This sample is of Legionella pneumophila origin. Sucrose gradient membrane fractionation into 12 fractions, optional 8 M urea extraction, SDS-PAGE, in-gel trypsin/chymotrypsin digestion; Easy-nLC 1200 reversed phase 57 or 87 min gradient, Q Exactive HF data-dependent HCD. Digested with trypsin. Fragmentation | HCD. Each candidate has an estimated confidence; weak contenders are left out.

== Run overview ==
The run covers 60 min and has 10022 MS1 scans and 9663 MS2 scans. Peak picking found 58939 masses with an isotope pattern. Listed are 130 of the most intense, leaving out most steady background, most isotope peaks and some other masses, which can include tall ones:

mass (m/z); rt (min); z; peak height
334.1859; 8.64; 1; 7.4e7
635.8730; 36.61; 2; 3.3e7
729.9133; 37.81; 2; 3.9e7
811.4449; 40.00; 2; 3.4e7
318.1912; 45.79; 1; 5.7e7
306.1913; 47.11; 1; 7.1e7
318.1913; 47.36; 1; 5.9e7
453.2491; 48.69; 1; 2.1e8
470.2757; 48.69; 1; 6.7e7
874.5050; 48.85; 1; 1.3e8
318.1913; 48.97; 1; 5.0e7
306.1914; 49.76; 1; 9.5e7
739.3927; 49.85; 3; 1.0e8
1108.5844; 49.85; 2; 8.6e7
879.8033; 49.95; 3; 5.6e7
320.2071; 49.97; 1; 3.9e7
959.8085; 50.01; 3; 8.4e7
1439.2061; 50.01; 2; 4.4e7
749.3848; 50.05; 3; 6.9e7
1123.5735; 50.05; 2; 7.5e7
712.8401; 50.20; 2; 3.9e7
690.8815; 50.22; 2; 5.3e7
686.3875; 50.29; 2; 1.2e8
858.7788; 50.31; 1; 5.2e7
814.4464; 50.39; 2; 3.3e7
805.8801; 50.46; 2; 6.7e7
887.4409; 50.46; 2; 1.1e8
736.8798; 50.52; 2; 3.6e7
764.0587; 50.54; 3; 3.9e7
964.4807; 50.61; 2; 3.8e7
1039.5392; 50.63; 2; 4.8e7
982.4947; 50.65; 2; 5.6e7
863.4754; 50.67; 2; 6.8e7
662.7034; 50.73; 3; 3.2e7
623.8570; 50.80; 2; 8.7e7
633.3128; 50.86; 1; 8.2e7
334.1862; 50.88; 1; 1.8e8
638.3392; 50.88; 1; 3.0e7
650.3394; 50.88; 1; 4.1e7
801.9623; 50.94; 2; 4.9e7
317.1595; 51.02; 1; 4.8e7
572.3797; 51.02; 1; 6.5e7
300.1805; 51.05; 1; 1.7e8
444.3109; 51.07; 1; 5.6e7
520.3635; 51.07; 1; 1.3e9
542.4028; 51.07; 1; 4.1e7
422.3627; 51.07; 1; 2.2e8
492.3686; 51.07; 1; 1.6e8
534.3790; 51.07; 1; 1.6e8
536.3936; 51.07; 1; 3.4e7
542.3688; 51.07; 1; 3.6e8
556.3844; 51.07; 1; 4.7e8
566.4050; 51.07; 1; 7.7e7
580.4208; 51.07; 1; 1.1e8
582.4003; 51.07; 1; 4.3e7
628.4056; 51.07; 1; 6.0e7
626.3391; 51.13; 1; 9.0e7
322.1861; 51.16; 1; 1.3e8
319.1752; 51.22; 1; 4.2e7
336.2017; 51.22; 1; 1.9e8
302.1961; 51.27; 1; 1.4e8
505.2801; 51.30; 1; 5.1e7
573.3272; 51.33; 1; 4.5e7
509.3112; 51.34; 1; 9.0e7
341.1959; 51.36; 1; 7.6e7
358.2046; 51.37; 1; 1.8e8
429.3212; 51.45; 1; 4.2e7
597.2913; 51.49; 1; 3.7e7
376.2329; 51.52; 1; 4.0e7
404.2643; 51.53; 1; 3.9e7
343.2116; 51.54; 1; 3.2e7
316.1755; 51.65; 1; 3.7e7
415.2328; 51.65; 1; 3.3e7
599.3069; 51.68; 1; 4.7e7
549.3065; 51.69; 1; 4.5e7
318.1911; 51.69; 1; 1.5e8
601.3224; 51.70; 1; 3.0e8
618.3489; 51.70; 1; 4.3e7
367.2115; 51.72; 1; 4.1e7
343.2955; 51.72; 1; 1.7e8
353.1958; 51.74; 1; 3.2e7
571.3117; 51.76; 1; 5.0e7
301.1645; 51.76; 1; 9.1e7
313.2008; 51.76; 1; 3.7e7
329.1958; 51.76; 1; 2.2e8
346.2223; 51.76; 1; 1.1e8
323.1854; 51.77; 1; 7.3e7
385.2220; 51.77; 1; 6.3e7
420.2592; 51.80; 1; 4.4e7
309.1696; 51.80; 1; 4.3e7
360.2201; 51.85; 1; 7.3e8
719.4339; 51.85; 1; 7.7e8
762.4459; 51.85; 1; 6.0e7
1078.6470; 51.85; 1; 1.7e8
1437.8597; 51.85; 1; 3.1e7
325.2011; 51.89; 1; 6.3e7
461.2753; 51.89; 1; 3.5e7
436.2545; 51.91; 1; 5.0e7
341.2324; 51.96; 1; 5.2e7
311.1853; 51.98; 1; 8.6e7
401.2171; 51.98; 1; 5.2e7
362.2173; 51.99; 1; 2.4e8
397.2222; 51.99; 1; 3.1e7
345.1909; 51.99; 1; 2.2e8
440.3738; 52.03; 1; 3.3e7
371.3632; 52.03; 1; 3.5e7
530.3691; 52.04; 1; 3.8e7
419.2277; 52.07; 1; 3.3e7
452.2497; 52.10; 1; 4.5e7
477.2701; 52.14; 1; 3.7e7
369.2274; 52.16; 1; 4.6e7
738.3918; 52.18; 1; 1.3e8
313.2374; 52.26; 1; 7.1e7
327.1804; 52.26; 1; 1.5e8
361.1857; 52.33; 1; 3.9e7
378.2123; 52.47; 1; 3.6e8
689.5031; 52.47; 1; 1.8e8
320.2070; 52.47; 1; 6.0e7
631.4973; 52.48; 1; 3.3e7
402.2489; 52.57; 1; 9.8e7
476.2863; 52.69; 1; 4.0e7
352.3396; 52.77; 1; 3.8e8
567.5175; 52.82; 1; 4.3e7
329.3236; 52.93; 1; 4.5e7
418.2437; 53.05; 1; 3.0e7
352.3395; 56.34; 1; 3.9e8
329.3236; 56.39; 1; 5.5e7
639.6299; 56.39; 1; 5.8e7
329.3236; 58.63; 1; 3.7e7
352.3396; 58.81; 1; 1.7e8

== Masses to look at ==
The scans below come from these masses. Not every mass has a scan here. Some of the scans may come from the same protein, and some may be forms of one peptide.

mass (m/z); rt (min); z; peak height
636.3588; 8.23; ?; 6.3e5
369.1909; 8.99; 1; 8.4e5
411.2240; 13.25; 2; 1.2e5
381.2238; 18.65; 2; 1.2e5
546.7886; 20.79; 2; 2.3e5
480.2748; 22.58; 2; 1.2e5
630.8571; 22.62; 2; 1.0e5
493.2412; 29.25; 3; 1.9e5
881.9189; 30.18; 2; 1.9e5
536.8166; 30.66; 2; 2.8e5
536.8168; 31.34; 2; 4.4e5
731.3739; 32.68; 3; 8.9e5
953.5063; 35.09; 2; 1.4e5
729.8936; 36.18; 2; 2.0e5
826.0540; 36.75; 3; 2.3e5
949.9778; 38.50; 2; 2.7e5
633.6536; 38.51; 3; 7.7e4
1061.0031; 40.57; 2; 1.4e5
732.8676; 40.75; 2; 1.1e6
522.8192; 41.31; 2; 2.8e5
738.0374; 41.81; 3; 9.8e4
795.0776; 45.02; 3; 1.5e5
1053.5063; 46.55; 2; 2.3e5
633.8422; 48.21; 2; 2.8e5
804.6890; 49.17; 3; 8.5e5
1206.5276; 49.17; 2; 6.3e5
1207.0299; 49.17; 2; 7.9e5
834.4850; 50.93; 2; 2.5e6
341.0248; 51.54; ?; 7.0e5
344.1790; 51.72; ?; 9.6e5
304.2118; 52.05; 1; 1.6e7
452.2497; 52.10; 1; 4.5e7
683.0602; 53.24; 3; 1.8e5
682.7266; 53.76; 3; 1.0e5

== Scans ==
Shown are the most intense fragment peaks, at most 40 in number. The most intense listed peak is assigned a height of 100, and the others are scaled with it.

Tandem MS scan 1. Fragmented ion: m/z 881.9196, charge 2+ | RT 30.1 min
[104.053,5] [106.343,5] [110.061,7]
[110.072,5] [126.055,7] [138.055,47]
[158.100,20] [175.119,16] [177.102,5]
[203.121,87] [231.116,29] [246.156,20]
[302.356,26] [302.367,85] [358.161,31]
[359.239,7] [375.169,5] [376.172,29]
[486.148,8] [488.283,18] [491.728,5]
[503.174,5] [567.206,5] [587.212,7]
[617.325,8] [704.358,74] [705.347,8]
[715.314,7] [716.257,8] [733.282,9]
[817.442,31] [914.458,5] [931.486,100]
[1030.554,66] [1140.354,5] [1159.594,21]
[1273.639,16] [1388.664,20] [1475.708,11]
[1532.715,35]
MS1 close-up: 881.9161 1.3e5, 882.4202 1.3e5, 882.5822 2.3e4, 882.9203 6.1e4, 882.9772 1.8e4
Fragment annotation: y1 175.119 | y2 246.156 | y3 359.239 | y4 488.283 | y5 617.325 | y6 704.358 | y7 817.442 | y8 931.486 | y9 1030.554 | y10 1159.594 | y11 1273.639 | y12 1388.664 | y13 1475.708 | y14 1532.715 | b2 231.116 | b4 375.169 | b7 733.282 | y8-NH3 914.458 | b6-NH3 587.212 | b7-NH3 716.257 | a2 203.121 | Imm-M 104.053
Leading candidate: MVGSDNEVNLSEEIAR (confidence 99%)
Protein: Acetyl-coenzyme A carboxylase carboxyl transferase subunit alpha (accA, Q5ZXE6)

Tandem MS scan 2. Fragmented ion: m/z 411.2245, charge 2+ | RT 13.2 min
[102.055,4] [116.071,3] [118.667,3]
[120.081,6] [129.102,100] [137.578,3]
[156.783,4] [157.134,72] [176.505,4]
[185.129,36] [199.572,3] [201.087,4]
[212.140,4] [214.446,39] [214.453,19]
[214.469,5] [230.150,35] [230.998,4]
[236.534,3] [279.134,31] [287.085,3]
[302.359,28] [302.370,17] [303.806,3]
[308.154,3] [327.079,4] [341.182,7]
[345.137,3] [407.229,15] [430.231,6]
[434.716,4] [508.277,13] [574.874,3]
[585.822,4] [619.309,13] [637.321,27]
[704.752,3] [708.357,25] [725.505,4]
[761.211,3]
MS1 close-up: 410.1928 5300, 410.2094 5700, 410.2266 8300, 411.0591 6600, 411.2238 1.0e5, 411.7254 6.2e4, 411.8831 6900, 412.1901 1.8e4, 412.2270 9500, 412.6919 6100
Fragment annotation: y4 508.277 | y5 637.321 | y6 708.357 | b2 185.129 | y1-H2O 129.102 | y2-H2O 230.150 | y5-H2O 619.309 | a2 157.134 | Imm-E 102.055
Leading candidate: LAEIM(ox)TK (confidence 45%)
Protein: Patatin-like phospholipase family protein (JBJ86_04145, A0AAN5PG17), if the peptide is right

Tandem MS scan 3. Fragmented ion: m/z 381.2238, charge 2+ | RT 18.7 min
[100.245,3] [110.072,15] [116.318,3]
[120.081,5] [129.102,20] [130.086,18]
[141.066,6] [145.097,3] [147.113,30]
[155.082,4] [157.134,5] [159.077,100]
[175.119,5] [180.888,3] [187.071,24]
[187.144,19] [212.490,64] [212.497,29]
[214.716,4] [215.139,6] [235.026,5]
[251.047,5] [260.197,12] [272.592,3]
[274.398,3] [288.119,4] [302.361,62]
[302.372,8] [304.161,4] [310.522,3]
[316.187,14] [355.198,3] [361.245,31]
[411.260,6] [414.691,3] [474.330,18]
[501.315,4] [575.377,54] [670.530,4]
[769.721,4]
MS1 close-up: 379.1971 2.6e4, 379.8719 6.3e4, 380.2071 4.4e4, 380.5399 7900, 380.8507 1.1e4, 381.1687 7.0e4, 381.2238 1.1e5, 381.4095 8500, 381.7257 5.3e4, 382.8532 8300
Fragment annotation: y1 147.113 | y2 260.197 | y3 361.245 | y4 474.330 | y5 575.377 | b2 187.071 | b3 288.119 | y1-H2O 129.102 | y1-NH3 130.086 | a2 159.077 | TI-CO internal 187.144 | TI internal 215.139 | TIT internal 316.187
Leading candidate: DATITLK (confidence 99%)
Protein: Tetratricopeptide repeat domain 8 (lpg0765, Q5ZXG6)

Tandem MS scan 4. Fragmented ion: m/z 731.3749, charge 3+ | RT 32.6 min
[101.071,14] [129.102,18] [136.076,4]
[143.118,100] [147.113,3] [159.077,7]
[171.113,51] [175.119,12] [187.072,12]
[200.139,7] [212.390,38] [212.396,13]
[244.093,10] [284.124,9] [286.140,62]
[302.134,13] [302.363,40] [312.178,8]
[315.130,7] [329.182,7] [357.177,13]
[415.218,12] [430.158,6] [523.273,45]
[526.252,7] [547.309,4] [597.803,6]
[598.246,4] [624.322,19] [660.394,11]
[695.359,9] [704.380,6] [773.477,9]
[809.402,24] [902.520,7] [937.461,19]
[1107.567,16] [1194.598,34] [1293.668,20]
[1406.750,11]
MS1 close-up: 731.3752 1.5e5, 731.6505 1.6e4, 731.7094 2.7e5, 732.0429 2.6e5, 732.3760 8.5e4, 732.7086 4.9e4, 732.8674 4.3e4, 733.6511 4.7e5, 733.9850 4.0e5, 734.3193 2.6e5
Fragment annotation: y1 175.119 | y2 312.178 | y4 523.273 | y5 624.322 | y6 695.359 | y7 809.402 | y8 937.461 | y10 1107.567 | y11 1194.598 | y11(2+) 597.803 | y12 1293.668 | y13 1406.750 | b2 171.113 | b3 286.140 | b4 357.177 | a2 143.118 | a4 329.182 | DA-CO internal 159.077 | DA internal 187.072 | QD internal 244.093 | DSV-H2O internal 284.124 | DSV internal 302.134 | DAQ internal 315.130 | DSVI internal 415.218 | DAQD internal 430.158 | Imm-Q 101.071
Leading candidate: GLDAQDSVIVSGLQNATPNHR (confidence 99%)
Protein: Efflux RND transporter periplasmic adaptor subunit (lmxE, Q8RNR1)

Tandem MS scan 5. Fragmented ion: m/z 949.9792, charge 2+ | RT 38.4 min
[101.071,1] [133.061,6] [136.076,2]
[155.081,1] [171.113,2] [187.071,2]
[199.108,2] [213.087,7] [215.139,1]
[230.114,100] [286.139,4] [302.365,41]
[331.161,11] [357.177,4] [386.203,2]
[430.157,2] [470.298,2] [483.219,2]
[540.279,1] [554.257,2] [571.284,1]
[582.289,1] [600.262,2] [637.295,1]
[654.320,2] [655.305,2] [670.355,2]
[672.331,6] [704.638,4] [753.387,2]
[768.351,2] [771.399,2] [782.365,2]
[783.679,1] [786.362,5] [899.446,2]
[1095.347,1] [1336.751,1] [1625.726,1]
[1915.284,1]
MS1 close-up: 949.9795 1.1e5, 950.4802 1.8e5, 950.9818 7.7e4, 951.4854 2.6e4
Against scan 4, the neutral mass is about 293.16 Da lighter. Shared peaks include scan 4's b2, b3 and b4. Shifted by that mass: scan 4's y4 to 230.114 (y2 here), y5 to 331.161 (y3 here).
Fragment annotation: y1 133.061 | y2 230.114 | y3 331.161 | b2 171.113 | b3 286.139 | b4 357.177 | b6 600.262 | b8 786.362 | b9 899.446 | y2-NH3 213.087 | b8-H2O 768.351 | DA internal 187.071 | TP internal 199.108 | SGLQ internal 386.203 | DAQD internal 430.157 | Imm-Q 101.071
Leading candidate: GLDAQDSVIVSGLQNATPN (confidence 99%)
Protein: Efflux RND transporter periplasmic adaptor subunit (lmxE, Q8RNR1)

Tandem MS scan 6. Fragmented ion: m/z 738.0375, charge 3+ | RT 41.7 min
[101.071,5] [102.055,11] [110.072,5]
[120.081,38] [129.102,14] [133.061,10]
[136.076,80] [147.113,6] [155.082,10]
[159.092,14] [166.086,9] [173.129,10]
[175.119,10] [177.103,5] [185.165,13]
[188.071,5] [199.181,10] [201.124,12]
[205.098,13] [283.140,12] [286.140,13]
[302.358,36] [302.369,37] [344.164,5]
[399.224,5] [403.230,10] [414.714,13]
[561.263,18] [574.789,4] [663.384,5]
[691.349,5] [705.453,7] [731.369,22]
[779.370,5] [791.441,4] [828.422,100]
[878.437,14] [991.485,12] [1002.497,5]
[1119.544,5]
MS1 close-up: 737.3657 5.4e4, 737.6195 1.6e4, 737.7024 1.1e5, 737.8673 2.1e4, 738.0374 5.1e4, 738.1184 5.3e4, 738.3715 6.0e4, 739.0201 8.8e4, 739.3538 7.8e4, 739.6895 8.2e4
Fragment annotation: y1 175.119 | y5 561.263 | y7 731.369 | y8 828.422 | y8(2+) 414.714 | y9 991.485 | y11 1119.544 | b3 344.164 | b6 691.349 | b9-H2O 1002.497 | PG internal 155.082 | VT-CO internal 173.129 | VT internal 201.124 | Imm-E 102.055 | Imm-F 120.081 | Imm-Y 136.076
Leading candidate: M(ox)PVVTFIDTAGAYPGIGAEER picked at isotope +2 (confidence 90%)
Protein: Acetyl-coenzyme A carboxylase carboxyl transferase subunit alpha (accA, Q5ZXE6)

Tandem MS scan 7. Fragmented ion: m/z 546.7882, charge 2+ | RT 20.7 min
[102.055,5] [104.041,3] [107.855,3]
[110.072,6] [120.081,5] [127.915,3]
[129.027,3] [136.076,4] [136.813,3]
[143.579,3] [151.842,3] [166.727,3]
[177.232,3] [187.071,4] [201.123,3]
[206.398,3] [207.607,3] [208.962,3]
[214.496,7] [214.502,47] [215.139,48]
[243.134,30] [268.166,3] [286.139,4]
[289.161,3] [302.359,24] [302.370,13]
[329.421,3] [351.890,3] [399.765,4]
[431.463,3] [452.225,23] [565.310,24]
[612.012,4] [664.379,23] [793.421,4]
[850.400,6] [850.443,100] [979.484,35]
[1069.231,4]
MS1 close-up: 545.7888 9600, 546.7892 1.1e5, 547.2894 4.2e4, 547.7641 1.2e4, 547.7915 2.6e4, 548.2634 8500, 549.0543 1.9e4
Fragment annotation: y2 289.161 | y3 452.225 | y4 565.310 | y5 664.379 | y6 793.421 | y7 850.443 | y8 979.484 | b2 243.134 | a2 215.139 | EG internal 187.071 | GEV internal 286.139 | Imm-E 102.055 | Imm-Y 136.076
Leading candidate: IEGEVLYNR (confidence 99%)
Protein: Outer membrane beta-barrel protein (C3928_04380, A0A2S6F1G0)

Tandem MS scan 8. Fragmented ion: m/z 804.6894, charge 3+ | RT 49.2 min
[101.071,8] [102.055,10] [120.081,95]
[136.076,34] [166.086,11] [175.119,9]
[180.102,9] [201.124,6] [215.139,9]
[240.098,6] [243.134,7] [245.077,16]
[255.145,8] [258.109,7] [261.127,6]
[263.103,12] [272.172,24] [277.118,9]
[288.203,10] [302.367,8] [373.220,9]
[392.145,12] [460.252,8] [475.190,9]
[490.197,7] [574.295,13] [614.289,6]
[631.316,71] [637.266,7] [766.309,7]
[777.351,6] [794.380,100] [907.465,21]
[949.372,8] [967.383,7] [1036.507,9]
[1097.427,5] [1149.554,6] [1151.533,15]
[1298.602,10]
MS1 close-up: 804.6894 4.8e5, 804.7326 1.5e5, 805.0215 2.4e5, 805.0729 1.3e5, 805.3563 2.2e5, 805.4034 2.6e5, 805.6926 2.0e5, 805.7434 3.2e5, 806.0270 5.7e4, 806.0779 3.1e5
Fragment annotation: y1 175.119 | y2 272.172 | y3 373.220 | y4 460.252 | y5 574.295 | y6 631.316 | y7 794.380 | y8 907.465 | y9 1036.507 | y10 1151.533 | y11 1298.602 | b2 261.127 | b4 490.197 | b5 637.266 | b6 766.309 | b8 967.383 | y2-NH3 255.145 | y6-NH3 614.289 | y7-NH3 777.351 | b8-H2O 949.372 | b9-NH3 1097.427 | EI-CO internal 215.139 | EI internal 243.134 | DE internal 245.077 | DF internal 263.103 | FE internal 277.118 | DFE internal 392.145 | Imm-E 102.055 | Imm-F 120.081 | Imm-Y 136.076
Leading candidate: LM(ox)NDFENSFFDEIYGNSTPR (confidence 99%)
Protein: Tetratricopeptide repeat domain 8 (lpg0765, Q5ZXG6)

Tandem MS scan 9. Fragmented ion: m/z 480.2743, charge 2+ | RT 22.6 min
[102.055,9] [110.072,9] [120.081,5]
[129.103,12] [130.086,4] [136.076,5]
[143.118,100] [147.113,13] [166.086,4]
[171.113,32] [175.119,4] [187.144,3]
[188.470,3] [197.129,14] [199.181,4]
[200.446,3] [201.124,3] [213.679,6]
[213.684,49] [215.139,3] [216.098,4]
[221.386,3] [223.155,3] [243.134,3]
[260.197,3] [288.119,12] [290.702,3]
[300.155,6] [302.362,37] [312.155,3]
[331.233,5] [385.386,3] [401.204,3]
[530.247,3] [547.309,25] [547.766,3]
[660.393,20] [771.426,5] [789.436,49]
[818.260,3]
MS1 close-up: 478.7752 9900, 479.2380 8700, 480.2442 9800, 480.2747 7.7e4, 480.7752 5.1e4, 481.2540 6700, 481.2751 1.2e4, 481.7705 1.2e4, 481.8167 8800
Fragment annotation: y1 147.113 | y2 260.197 | y3 331.233 | y5 547.309 | y6 660.393 | y7 789.436 | b2 171.113 | b3 300.155 | y1-H2O 129.103 | y1-NH3 130.086 | y7-H2O 771.426 | a2 143.118 | IS internal 201.124 | EI-CO internal 215.139 | EI internal 243.134 | SEA internal 288.119 | ISEA internal 401.204 | Imm-E 102.055
Leading candidate: AVEISEAIK (confidence 99%)
Protein: Tetratricopeptide repeat domain 8 (lpg0765, Q5ZXG6)

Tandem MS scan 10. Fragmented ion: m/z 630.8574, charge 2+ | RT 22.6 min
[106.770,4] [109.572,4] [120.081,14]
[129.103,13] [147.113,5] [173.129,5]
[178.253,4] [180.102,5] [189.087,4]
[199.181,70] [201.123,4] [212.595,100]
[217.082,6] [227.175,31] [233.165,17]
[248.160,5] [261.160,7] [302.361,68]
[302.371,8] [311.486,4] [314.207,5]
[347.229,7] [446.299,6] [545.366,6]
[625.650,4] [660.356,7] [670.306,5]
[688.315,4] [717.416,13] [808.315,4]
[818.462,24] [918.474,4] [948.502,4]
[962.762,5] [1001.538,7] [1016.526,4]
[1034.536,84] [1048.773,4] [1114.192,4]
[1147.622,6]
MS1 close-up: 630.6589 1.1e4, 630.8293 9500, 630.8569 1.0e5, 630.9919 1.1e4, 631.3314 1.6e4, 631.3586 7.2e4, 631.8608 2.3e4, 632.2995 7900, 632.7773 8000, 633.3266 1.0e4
Fragment annotation: y1 147.113 | y2 248.160 | y3 347.229 | y4 446.299 | y5 545.366 | y7 717.416 | y8 818.462 | y10 1034.536 | y11 1147.622 | b2 227.175 | b3 314.207 | y1-H2O 129.103 | y10-H2O 1016.526 | a2 199.181 | LS-CO internal 173.129 | SE-CO internal 189.087 | LS internal 201.123 | SE internal 217.082
Leading candidate: ILSETGDVVVTK (confidence 99%)
Protein: Uncharacterized protein (C3928_11420, A0A2S6EWW1)

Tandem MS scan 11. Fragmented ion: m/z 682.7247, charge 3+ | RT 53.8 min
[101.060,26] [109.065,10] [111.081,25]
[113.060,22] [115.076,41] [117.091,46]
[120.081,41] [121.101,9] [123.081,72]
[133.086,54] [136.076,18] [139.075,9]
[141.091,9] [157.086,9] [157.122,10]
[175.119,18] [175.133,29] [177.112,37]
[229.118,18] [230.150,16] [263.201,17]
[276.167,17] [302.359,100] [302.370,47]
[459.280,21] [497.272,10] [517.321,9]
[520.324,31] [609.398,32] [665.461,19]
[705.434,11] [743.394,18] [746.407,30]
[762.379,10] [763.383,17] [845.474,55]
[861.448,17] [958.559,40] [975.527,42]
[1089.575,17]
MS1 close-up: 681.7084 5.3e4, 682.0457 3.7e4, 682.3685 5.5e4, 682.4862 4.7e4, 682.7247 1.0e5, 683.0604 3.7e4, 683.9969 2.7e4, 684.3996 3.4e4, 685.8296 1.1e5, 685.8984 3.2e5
Fragment annotation: y1 175.119 | y2 276.167 | y6 746.407 | y7 845.474 | y8 958.559 | b5 520.324 | b10 975.527
Leading candidate: HLLGVPSEAALIVEELVTR (confidence 90%)
Protein: Ankyrin repeat-containing protein (legA12, Q5ZY89)

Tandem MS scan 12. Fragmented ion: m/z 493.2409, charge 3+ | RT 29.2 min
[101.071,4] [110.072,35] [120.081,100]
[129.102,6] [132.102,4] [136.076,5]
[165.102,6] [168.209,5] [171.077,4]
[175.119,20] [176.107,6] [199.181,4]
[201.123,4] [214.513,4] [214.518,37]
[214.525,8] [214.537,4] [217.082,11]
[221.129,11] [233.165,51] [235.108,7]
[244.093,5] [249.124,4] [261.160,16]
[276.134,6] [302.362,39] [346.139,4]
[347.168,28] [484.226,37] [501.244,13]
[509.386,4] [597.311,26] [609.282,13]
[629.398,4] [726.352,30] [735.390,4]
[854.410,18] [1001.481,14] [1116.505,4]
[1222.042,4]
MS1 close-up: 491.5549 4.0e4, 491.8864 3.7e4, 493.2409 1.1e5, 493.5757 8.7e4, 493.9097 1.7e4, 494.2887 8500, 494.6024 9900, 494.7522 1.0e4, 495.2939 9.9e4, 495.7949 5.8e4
Fragment annotation: y1 175.119 | y3 347.168 | y4 484.226 | y5 597.311 | y6 726.352 | y7 854.410 | y8 1001.481 | y8(2+) 501.244 | y9 1116.505 | y10(2+) 609.282 | b2 261.160 | a2 233.165 | TD internal 217.082 | FT-CO internal 221.129 | FT internal 249.124 | FQ internal 276.134 | Imm-Q 101.071 | Imm-H 110.072 | Imm-F 120.081
Leading candidate: IFTDFQELHGDR (confidence 99%)
Protein: Acetyl-coenzyme A carboxylase carboxyl transferase subunit alpha (accA, Q5ZXE6)

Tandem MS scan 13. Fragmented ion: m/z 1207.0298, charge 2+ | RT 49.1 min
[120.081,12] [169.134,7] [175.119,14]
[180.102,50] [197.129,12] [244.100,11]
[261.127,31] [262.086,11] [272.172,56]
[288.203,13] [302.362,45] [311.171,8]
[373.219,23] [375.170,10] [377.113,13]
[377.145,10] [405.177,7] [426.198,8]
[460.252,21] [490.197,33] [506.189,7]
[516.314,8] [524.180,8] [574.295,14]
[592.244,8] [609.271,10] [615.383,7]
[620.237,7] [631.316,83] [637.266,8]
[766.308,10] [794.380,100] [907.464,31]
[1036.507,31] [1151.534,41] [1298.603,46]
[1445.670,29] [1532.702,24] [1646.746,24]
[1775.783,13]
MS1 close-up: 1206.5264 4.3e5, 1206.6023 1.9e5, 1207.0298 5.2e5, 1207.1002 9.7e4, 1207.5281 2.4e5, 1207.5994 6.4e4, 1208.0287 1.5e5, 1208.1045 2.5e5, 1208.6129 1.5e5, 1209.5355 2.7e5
Fragment annotation: y1 175.119 | y2 272.172 | y3 373.219 | y4 460.252 | y5 574.295 | y6 631.316 | y7 794.380 | y8 907.464 | y9 1036.507 | y10 1151.534 | y11 1298.603 | y12 1445.670 | y13 1532.702 | y14 1646.746 | y15 1775.783 | b2 261.127 | b3 375.170 | b4 490.197 | b5 637.266 | b6 766.308 | b2-CH4SO 197.129 | b3-CH4SO 311.171 | b4-CH4SO 426.198 | b5-NH3 620.237 | a5 609.271 | M(ox)N internal 262.086 | M(ox)ND internal 377.113 | NDF internal 377.145 | NDFE internal 506.189 | M(ox)NDF internal 524.180 | Imm-F 120.081
Leading candidate: LM(ox)NDFENSFFDEIYGNSTPR picked at isotope +1 (confidence 99%)
Protein: Tetratricopeptide repeat domain 8 (lpg0765, Q5ZXG6)

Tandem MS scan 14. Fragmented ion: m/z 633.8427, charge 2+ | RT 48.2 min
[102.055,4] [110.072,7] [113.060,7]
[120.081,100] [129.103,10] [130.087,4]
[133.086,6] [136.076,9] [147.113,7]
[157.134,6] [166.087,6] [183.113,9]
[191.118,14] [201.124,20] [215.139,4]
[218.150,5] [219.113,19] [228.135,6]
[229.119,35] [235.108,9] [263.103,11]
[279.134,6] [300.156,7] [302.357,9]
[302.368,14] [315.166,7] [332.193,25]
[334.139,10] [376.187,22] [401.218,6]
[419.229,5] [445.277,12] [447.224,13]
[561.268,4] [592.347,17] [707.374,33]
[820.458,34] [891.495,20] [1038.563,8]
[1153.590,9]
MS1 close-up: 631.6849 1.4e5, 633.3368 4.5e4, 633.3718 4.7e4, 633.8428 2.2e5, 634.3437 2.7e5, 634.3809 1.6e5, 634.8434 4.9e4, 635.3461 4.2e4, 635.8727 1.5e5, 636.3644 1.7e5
Fragment annotation: y1 147.113 | y2 218.150 | y3 332.193 | y4 445.277 | y5 592.347 | y6 707.374 | y7 820.458 | y8 891.495 | y9 1038.563 | y10 1153.590 | b2 229.119 | b3 376.187 | b4 447.224 | y1-H2O 129.103 | y1-NH3 130.087 | y3-NH3 315.166 | a2 201.124 | a4 419.229 | FA-CO internal 191.118 | FA internal 219.113 | IN internal 228.135 | DF-CO internal 235.108 | DF internal 263.103 | ALD internal 300.156 | DFA internal 334.139 | Imm-F 120.081
Leading candidate: LDFALDFINAK (confidence 99%)
Protein: Dot/Icm T4SS effector AnkH/LegA3 (ankH, A0AAN5R5C6)

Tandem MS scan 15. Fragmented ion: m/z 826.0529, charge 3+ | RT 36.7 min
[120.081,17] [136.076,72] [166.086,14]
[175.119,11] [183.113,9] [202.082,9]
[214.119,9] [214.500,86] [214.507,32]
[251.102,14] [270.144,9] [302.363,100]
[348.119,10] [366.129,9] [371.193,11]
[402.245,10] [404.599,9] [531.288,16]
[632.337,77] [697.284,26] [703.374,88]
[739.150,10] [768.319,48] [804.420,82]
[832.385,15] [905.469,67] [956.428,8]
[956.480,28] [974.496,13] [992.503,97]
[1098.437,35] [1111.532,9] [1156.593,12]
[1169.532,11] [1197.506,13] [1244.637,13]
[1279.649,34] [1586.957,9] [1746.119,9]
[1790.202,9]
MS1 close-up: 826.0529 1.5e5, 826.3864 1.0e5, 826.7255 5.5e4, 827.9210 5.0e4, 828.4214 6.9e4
Fragment annotation: y1 175.119 | y3 402.245 | y4 531.288 | y5 632.337 | y6 703.374 | y7 804.420 | y8 905.469 | y9 992.503 | y12 1279.649 | b2 251.102 | b3 366.129 | b6 697.284 | b7 768.319 | b10 1098.437 | b11 1197.506 | y9-H2O 974.496 | b3-H2O 348.119 | NV internal 214.119 | Imm-F 120.081 | Imm-Y 136.076
Leading candidate: YSDPSFASENVSSLSTTATENLR (confidence 99%)
Protein: Ankyrin repeat-containing protein (legA12, Q5ZY89)

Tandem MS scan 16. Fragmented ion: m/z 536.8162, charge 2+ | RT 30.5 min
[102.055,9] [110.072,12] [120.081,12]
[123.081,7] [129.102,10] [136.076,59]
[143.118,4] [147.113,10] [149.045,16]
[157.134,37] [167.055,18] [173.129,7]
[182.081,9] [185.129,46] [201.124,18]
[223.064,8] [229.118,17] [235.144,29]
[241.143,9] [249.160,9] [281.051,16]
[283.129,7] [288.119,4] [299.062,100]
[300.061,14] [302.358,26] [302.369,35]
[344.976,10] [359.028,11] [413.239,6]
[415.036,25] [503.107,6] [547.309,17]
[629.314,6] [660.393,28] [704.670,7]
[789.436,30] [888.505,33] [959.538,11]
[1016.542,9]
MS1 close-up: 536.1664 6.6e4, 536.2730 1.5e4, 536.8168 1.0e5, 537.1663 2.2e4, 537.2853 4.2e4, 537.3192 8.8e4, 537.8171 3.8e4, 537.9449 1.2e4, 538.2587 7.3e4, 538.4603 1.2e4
Relative to scan 9, this peptide measures about 113.08 Da heavier. Shared peaks include that scan's y1, y5, y6 and y7. Shifted by that mass: that scan's b3 to 413.239 (b4 here).
Fragment annotation: y1 147.113 | y5 547.309 | y6 660.393 | y7 789.436 | y8 888.505 | y9 959.538 | b2 185.129 | b4 413.239 | y1-H2O 129.102 | a2 157.134 | SEA internal 288.119 | Imm-E 102.055
Leading candidate: LAVEISEAIK (confidence 99%)
Protein: Tetratricopeptide repeat domain 8 (lpg0765, Q5ZXG6)

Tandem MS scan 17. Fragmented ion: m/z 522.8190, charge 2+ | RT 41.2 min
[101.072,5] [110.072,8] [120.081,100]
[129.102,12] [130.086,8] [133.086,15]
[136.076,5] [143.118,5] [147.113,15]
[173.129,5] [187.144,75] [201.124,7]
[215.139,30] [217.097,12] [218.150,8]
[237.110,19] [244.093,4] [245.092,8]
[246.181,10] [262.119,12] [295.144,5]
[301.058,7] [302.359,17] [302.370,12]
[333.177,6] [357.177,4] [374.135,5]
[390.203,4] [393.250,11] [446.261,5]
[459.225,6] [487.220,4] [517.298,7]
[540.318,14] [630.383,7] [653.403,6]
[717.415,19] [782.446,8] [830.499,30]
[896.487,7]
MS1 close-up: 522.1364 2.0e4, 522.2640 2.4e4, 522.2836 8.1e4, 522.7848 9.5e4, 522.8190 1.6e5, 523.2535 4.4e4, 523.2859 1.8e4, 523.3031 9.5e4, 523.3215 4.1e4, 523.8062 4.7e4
Fragment annotation: y1 147.113 | y2 218.150 | y3 333.177 | y4 446.261 | y5 517.298 | y6 630.383 | y7 717.415 | y8 830.499 | b2 215.139 | y1-H2O 129.102 | y1-NH3 130.086 | y2-NH3 201.124 | a2 187.144
Leading candidate: TLLSLALDAK (confidence 99%)
Protein: Ankyrin repeat-containing protein (legA12, Q5ZY89)
Probable co-eluting peptide: FNELFFVK, charge 2, m/z 522.28; its peaks: y2 246.181 | b2 262.119 | y3 393.250 | y4 540.318 | y5 653.403 | y6 782.446 | y7 896.487

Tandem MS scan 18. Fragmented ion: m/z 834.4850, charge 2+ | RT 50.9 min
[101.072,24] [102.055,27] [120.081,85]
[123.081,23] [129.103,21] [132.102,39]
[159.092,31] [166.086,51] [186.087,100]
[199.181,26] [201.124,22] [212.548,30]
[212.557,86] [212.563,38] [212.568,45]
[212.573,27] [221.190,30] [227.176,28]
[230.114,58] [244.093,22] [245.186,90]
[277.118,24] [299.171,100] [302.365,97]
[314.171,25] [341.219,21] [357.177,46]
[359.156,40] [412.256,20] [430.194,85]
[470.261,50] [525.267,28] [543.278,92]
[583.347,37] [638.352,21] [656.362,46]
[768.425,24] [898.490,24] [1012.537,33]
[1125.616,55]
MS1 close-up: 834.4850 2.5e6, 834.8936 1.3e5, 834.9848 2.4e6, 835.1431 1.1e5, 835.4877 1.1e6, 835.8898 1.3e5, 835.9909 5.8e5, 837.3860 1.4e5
Fragment annotation: y1 132.102 | y2 245.186 | b2 230.114 | b3 359.156 | b4 430.194 | b5 543.278 | b6 656.362 | b8 898.490 | b9 1012.537 | b10 1125.616 | y2-H2O 227.176 | y4-H2O 412.256 | b5-H2O 525.267 | b6-H2O 638.352 | IGQ internal 299.171 | EAI internal 314.171 | NLI internal 341.219 | LEN internal 357.177 | ILEN internal 470.261 | Imm-Q 101.072 | Imm-E 102.055
Leading candidate: TQEAIILENLIGQLL (confidence 99%)
Protein: Toluene tolerance protein Ttg2C (lpg0843, Q5ZX89)

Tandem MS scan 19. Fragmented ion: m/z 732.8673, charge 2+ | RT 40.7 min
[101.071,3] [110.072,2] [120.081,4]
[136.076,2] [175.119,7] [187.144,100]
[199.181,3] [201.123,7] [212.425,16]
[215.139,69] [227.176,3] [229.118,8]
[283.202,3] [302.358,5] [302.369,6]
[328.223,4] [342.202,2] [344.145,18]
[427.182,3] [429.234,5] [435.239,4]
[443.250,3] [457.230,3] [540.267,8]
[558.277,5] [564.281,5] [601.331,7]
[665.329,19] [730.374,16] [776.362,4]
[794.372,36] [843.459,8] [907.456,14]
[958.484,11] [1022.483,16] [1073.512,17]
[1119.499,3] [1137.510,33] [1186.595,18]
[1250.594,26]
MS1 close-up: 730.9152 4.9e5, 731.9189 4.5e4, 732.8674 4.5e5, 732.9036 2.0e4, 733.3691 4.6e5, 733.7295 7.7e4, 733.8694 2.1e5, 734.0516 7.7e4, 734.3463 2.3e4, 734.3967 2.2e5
Fragment annotation: y1 175.119 | y3 435.239 | y4 564.281 | y5 665.329 | y6 794.372 | y7 907.456 | y8 1022.483 | y9 1137.510 | y10 1250.594 | b2 215.139 | b3 328.223 | b4 443.250 | b5 558.277 | y5-CH4SO 601.331 | y6-CH4SO 730.374 | y6-H2O 776.362 | y7-CH4SO 843.459 | y8-CH4SO 958.484 | y9-CH4SO 1073.512 | y9-H2O 1119.499 | y10-CH4SO 1186.595 | b5-H2O 540.267 | a2 187.144 | LL-CO internal 199.181 | LD-CO internal 201.123 | LL internal 227.176 | LD internal 229.118 | LLD internal 342.202 | LDD internal 344.145 | LLDD internal 457.230
Leading candidate: TLLDDIETEM(ox)LR (confidence 99%)
Protein: Tetratricopeptide repeat domain 8 (lpg0765, Q5ZXG6)

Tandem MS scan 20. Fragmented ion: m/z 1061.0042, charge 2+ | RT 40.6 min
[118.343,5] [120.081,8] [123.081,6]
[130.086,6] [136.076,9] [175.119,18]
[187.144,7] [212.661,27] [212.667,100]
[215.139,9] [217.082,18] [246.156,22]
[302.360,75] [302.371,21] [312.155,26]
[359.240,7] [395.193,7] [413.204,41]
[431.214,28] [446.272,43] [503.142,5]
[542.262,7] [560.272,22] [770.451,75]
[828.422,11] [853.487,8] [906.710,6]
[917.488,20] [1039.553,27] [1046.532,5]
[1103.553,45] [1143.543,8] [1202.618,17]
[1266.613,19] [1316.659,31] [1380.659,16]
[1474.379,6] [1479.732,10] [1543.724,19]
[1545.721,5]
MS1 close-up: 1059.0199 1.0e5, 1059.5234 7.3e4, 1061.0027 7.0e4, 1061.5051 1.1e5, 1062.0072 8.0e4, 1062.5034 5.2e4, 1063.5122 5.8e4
Fragment annotation: y1 175.119 | y2 246.156 | y3 359.240 | y4 446.272 | y7 770.451 | y8 917.488 | y9 1046.532 | y10 1103.553 | y11 1266.613 | y12 1380.659 | y13 1543.724 | b2 217.082 | b4 431.214 | y8-CH4SO 853.487 | y10-CH4SO 1039.553 | y11-CH4SO 1202.618 | y12-CH4SO 1316.659 | y13-CH4SO 1479.732 | b3-H2O 312.155 | b4-H2O 413.204 | b5-H2O 560.272 | TL-CO internal 187.144 | TL internal 215.139 | Imm-F 120.081 | Imm-Y 136.076
Leading candidate: DTLTFYNYGEM(ox)PNISIAR (confidence 99%)
Protein: Tetratricopeptide repeat domain 8 (lpg0765, Q5ZXG6)

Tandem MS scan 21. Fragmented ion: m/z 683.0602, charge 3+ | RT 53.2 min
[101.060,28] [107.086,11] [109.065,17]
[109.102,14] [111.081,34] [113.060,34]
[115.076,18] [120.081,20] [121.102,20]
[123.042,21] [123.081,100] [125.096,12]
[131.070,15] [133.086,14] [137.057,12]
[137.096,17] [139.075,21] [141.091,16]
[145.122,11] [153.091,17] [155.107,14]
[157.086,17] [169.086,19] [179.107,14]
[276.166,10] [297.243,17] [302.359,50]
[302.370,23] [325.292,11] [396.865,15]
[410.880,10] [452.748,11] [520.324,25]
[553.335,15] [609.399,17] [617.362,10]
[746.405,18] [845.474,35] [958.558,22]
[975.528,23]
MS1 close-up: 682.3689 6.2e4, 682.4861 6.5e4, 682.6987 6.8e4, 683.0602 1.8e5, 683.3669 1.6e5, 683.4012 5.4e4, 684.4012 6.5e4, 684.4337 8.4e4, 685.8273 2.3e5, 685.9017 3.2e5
Fragment annotation: y2 276.166 | y5 617.362 | y6 746.405 | y7 845.474 | y8 958.558 | b5 520.324 | b9(2+) 452.748 | b10 975.528
Leading candidate: HLLGVPSEAALIVEELVTR picked at isotope +1 (confidence 90%)
Protein: Ankyrin repeat-containing protein (legA12, Q5ZY89)

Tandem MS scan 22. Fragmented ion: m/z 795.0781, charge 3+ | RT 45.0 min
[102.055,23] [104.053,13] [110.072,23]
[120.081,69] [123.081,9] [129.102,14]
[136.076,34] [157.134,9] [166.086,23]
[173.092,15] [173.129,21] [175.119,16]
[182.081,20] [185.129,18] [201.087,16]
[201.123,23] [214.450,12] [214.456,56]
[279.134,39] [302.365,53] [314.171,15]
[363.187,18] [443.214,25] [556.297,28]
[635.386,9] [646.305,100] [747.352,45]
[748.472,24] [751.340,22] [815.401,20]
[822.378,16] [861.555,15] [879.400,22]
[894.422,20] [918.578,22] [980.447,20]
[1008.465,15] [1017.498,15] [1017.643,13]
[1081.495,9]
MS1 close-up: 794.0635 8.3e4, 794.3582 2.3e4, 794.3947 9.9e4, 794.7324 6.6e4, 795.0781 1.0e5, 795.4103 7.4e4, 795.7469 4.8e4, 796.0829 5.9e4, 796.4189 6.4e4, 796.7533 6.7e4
Fragment annotation: y3 363.187 | y6 646.305 | y7 747.352 | y8 894.422 | y9 1008.465 | b2 201.123 | b6 635.386 | b7 748.472 | b8 861.555 | b9 918.578 | b10 1017.643 | y1-H2O 129.102 | y3-H2O(2+) 173.092 | a2 173.129 | LA-CO internal 157.134 | LA internal 185.129 | Imm-E 102.055 | Imm-H 110.072 | Imm-F 120.081
Leading candidate: ISLALHLLGVDENNFTPGESEK (confidence 99%)
Protein: Ankyrin repeat-containing protein (legA12, Q5ZY89)

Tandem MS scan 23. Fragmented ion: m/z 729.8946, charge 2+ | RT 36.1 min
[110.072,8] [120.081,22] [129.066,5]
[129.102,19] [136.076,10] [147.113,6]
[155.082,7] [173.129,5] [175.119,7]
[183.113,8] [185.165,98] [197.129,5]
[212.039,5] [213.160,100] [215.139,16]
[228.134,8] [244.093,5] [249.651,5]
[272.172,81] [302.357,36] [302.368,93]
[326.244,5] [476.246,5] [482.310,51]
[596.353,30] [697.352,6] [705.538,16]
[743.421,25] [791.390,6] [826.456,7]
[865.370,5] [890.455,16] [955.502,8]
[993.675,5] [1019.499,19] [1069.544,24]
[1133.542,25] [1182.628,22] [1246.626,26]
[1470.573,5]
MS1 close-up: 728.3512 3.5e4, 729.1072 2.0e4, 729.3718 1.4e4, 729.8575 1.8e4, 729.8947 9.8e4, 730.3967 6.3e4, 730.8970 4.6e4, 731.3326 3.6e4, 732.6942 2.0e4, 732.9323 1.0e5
Fragment annotation: y1 175.119 | y2 272.172 | y4 482.310 | y5 596.353 | y6 743.421 | y7 890.455 | y8 1019.499 | y9 1133.542 | y10 1246.626 | b2 213.160 | b3 326.244 | y7-CH4SO 826.456 | y8-CH4SO 955.502 | y9-CH4SO 1069.544 | y10-CH4SO 1182.628 | a2 185.165 | LN internal 228.134 | NE internal 244.093 | Imm-F 120.081
Leading candidate: IVLNEM(ox)FNPIPR (confidence 99%)
Protein: Ankyrin repeat-containing protein (legA12, Q5ZY89)

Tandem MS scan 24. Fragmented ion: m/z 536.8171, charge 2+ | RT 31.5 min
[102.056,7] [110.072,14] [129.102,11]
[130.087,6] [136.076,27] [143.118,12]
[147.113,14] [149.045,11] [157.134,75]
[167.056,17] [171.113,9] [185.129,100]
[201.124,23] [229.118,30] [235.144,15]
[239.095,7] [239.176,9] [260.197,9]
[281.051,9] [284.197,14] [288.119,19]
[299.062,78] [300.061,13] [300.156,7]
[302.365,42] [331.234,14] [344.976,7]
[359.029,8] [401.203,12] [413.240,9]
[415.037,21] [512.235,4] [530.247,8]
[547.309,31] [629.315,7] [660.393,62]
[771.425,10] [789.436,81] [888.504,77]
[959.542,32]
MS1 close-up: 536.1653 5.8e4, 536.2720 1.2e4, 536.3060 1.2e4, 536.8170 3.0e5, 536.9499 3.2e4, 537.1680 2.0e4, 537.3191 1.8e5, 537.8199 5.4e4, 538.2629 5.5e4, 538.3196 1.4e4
Same precursor as scan 16. Recurring here: scan 16's b2, b4, y1, y5, y6, y7, y8 and y9.
Fragment annotation: y1 147.113 | y2 260.197 | y3 331.234 | y5 547.309 | y6 660.393 | y7 789.436 | y8 888.504 | y9 959.542 | b2 185.129 | b3 284.197 | b4 413.240 | y1-H2O 129.102 | y1-NH3 130.087 | y7-H2O 771.425 | a2 157.134 | AV-CO internal 143.118 | AV internal 171.113 | IS internal 201.124 | VE internal 229.118 | SEA internal 288.119 | AVE internal 300.156 | ISEA internal 401.203 | Imm-E 102.056
Leading candidate: LAVEISEAIK (confidence 99%)
Protein: Tetratricopeptide repeat domain 8 (lpg0765, Q5ZXG6)

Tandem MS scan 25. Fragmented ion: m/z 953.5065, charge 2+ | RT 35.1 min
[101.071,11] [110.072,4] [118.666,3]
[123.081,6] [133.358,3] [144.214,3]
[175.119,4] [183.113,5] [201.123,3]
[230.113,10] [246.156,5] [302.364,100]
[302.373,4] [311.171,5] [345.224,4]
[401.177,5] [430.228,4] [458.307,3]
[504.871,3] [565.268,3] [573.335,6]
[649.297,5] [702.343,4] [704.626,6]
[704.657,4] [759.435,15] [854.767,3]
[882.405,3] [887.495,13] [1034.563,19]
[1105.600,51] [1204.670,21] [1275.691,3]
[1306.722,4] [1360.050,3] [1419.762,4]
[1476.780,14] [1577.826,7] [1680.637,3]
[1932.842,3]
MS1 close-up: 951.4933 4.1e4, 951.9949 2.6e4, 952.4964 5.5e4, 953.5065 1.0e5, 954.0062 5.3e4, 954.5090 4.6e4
Fragment annotation: y1 175.119 | y2 246.156 | y3 345.224 | y4 458.307 | y5 573.335 | y7 759.435 | y8 887.495 | y9 1034.563 | y10 1105.600 | y11 1204.670 | y13 1419.762 | y14 1476.780 | y15 1577.826 | b2 201.123 | b4 430.228 | b7 702.343 | b2-H2O 183.113 | b3-H2O 311.171 | TQ internal 230.113 | QTGN internal 401.177 | Imm-Q 101.071
Leading candidate: VTQTGNTVAFQSVDLVAR (confidence 99%)
Protein: Efflux RND transporter periplasmic adaptor subunit (lmxE, Q8RNR1)

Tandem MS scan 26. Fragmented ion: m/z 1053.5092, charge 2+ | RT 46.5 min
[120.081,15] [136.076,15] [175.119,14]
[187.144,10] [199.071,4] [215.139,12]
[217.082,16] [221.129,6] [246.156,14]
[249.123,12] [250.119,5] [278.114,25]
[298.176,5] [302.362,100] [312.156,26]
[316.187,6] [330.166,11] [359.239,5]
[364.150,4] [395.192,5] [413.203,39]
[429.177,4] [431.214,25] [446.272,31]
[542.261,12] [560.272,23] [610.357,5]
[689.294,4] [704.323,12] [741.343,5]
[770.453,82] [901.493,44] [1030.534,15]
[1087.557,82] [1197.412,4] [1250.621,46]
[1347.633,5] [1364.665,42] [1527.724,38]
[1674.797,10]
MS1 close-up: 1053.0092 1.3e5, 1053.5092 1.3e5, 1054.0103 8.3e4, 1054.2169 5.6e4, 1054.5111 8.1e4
Fragment annotation: y1 175.119 | y2 246.156 | y3 359.239 | y4 446.272 | y7 770.453 | y8 901.493 | y9 1030.534 | y10 1087.557 | y11 1250.621 | y12 1364.665 | y13 1527.724 | y14 1674.797 | b2 217.082 | b3 330.166 | b4 431.214 | b6 741.343 | y12-NH3 1347.633 | b2-H2O 199.071 | b3-H2O 312.156 | b4-H2O 413.203 | b5-H2O 560.272 | TL-CO internal 187.144 | TL internal 215.139 | TF-CO internal 221.129 | TF internal 249.123 | YN-CO internal 250.119 | YN internal 278.114 | TLT-H2O internal 298.176 | TLT internal 316.187 | Imm-F 120.081 | Imm-Y 136.076
Leading candidate: DTLTFYNYGEMPNISIAR picked at isotope +1 (confidence 99%)
Protein: Tetratricopeptide repeat domain 8 (lpg0765, Q5ZXG6)

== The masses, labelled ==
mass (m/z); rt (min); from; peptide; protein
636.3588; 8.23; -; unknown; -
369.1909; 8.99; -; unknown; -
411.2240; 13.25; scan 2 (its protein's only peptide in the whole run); LAEIM(ox)TK (only a guess); Patatin-like phospholipase family protein (A0AAN5PG17), if the peptide is right (rests on one peptide)
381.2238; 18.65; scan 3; DATITLK; Tetratricopeptide repeat domain 8 (Q5ZXG6)
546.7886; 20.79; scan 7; IEGEVLYNR; Outer membrane beta-barrel protein (A0A2S6F1G0)
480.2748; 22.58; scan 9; AVEISEAIK; Tetratricopeptide repeat domain 8 (Q5ZXG6)
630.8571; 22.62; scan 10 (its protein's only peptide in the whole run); ILSETGDVVVTK; Uncharacterized protein (A0A2S6EWW1) (rests on one peptide)
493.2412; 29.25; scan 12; IFTDFQELHGDR; accA
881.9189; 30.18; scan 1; MVGSDNEVNLSEEIAR; accA
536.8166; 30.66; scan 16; LAVEISEAIK; Tetratricopeptide repeat domain 8 (Q5ZXG6)
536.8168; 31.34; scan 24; LAVEISEAIK; Tetratricopeptide repeat domain 8 (Q5ZXG6)
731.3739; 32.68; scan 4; GLDAQDSVIVSGLQNATPNHR; lmxE
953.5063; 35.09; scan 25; VTQTGNTVAFQSVDLVAR; lmxE
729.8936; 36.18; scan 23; IVLNEM(ox)FNPIPR; legA12
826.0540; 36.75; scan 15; YSDPSFASENVSSLSTTATENLR; legA12
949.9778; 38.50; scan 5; GLDAQDSVIVSGLQNATPN; lmxE
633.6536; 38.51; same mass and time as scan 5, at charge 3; GLDAQDSVIVSGLQNATPN; lmxE
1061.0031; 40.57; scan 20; DTLTFYNYGEM(ox)PNISIAR; Tetratricopeptide repeat domain 8 (Q5ZXG6)
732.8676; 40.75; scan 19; TLLDDIETEM(ox)LR; Tetratricopeptide repeat domain 8 (Q5ZXG6)
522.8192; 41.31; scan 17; TLLSLALDAK; legA12
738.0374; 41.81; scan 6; M(ox)PVVTFIDTAGAYPGIGAEER picked at isotope +2; accA
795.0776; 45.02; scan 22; ISLALHLLGVDENNFTPGESEK; legA12
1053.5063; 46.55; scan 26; DTLTFYNYGEMPNISIAR picked at isotope +1; Tetratricopeptide repeat domain 8 (Q5ZXG6)
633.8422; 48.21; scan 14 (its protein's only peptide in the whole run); LDFALDFINAK; ankH (rests on one peptide)
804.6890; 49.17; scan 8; LM(ox)NDFENSFFDEIYGNSTPR; Tetratricopeptide repeat domain 8 (Q5ZXG6)
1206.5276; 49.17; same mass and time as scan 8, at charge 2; LM(ox)NDFENSFFDEIYGNSTPR; Tetratricopeptide repeat domain 8 (Q5ZXG6)
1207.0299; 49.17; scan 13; LM(ox)NDFENSFFDEIYGNSTPR picked at isotope +1; Tetratricopeptide repeat domain 8 (Q5ZXG6)
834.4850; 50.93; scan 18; TQEAIILENLIGQLL; Toluene tolerance protein Ttg2C (Q5ZX89)
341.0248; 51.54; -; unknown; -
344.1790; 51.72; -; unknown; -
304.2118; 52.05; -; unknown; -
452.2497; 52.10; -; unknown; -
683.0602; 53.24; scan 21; HLLGVPSEAALIVEELVTR picked at isotope +1; legA12
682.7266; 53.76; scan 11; HLLGVPSEAALIVEELVTR; legA12

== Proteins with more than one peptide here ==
- Scans 1, 6 and 12: 3 peptides of Acetyl-coenzyme A carboxylase carboxyl transferase subunit alpha (accA, Q5ZXE6). These scans cover residues 24-39, 79-90 and 152-172 of its 317 residues.
- Scans 3, 8, 9, 13, 16, 19, 20, 24 and 26: 6 peptides of Tetratricopeptide repeat domain 8 (lpg0765, Q5ZXG6). These scans cover residues 57-68, 156-175, 343-352, 408-414 and 525-542 of its 598 residues.
- Scans 4, 5 and 25: 3 peptides of Efflux RND transporter periplasmic adaptor subunit (lmxE, Q8RNR1). These scans cover residues 61-78 and 359-379 of its 388 residues.
- Scans 11, 15, 17, 21, 22 and 23: 5 peptides of Ankyrin repeat-containing protein (legA12, Q5ZY89). These scans cover residues 98-119, 156-165, 365-383, 385-407 and 467-478 of its 495 residues.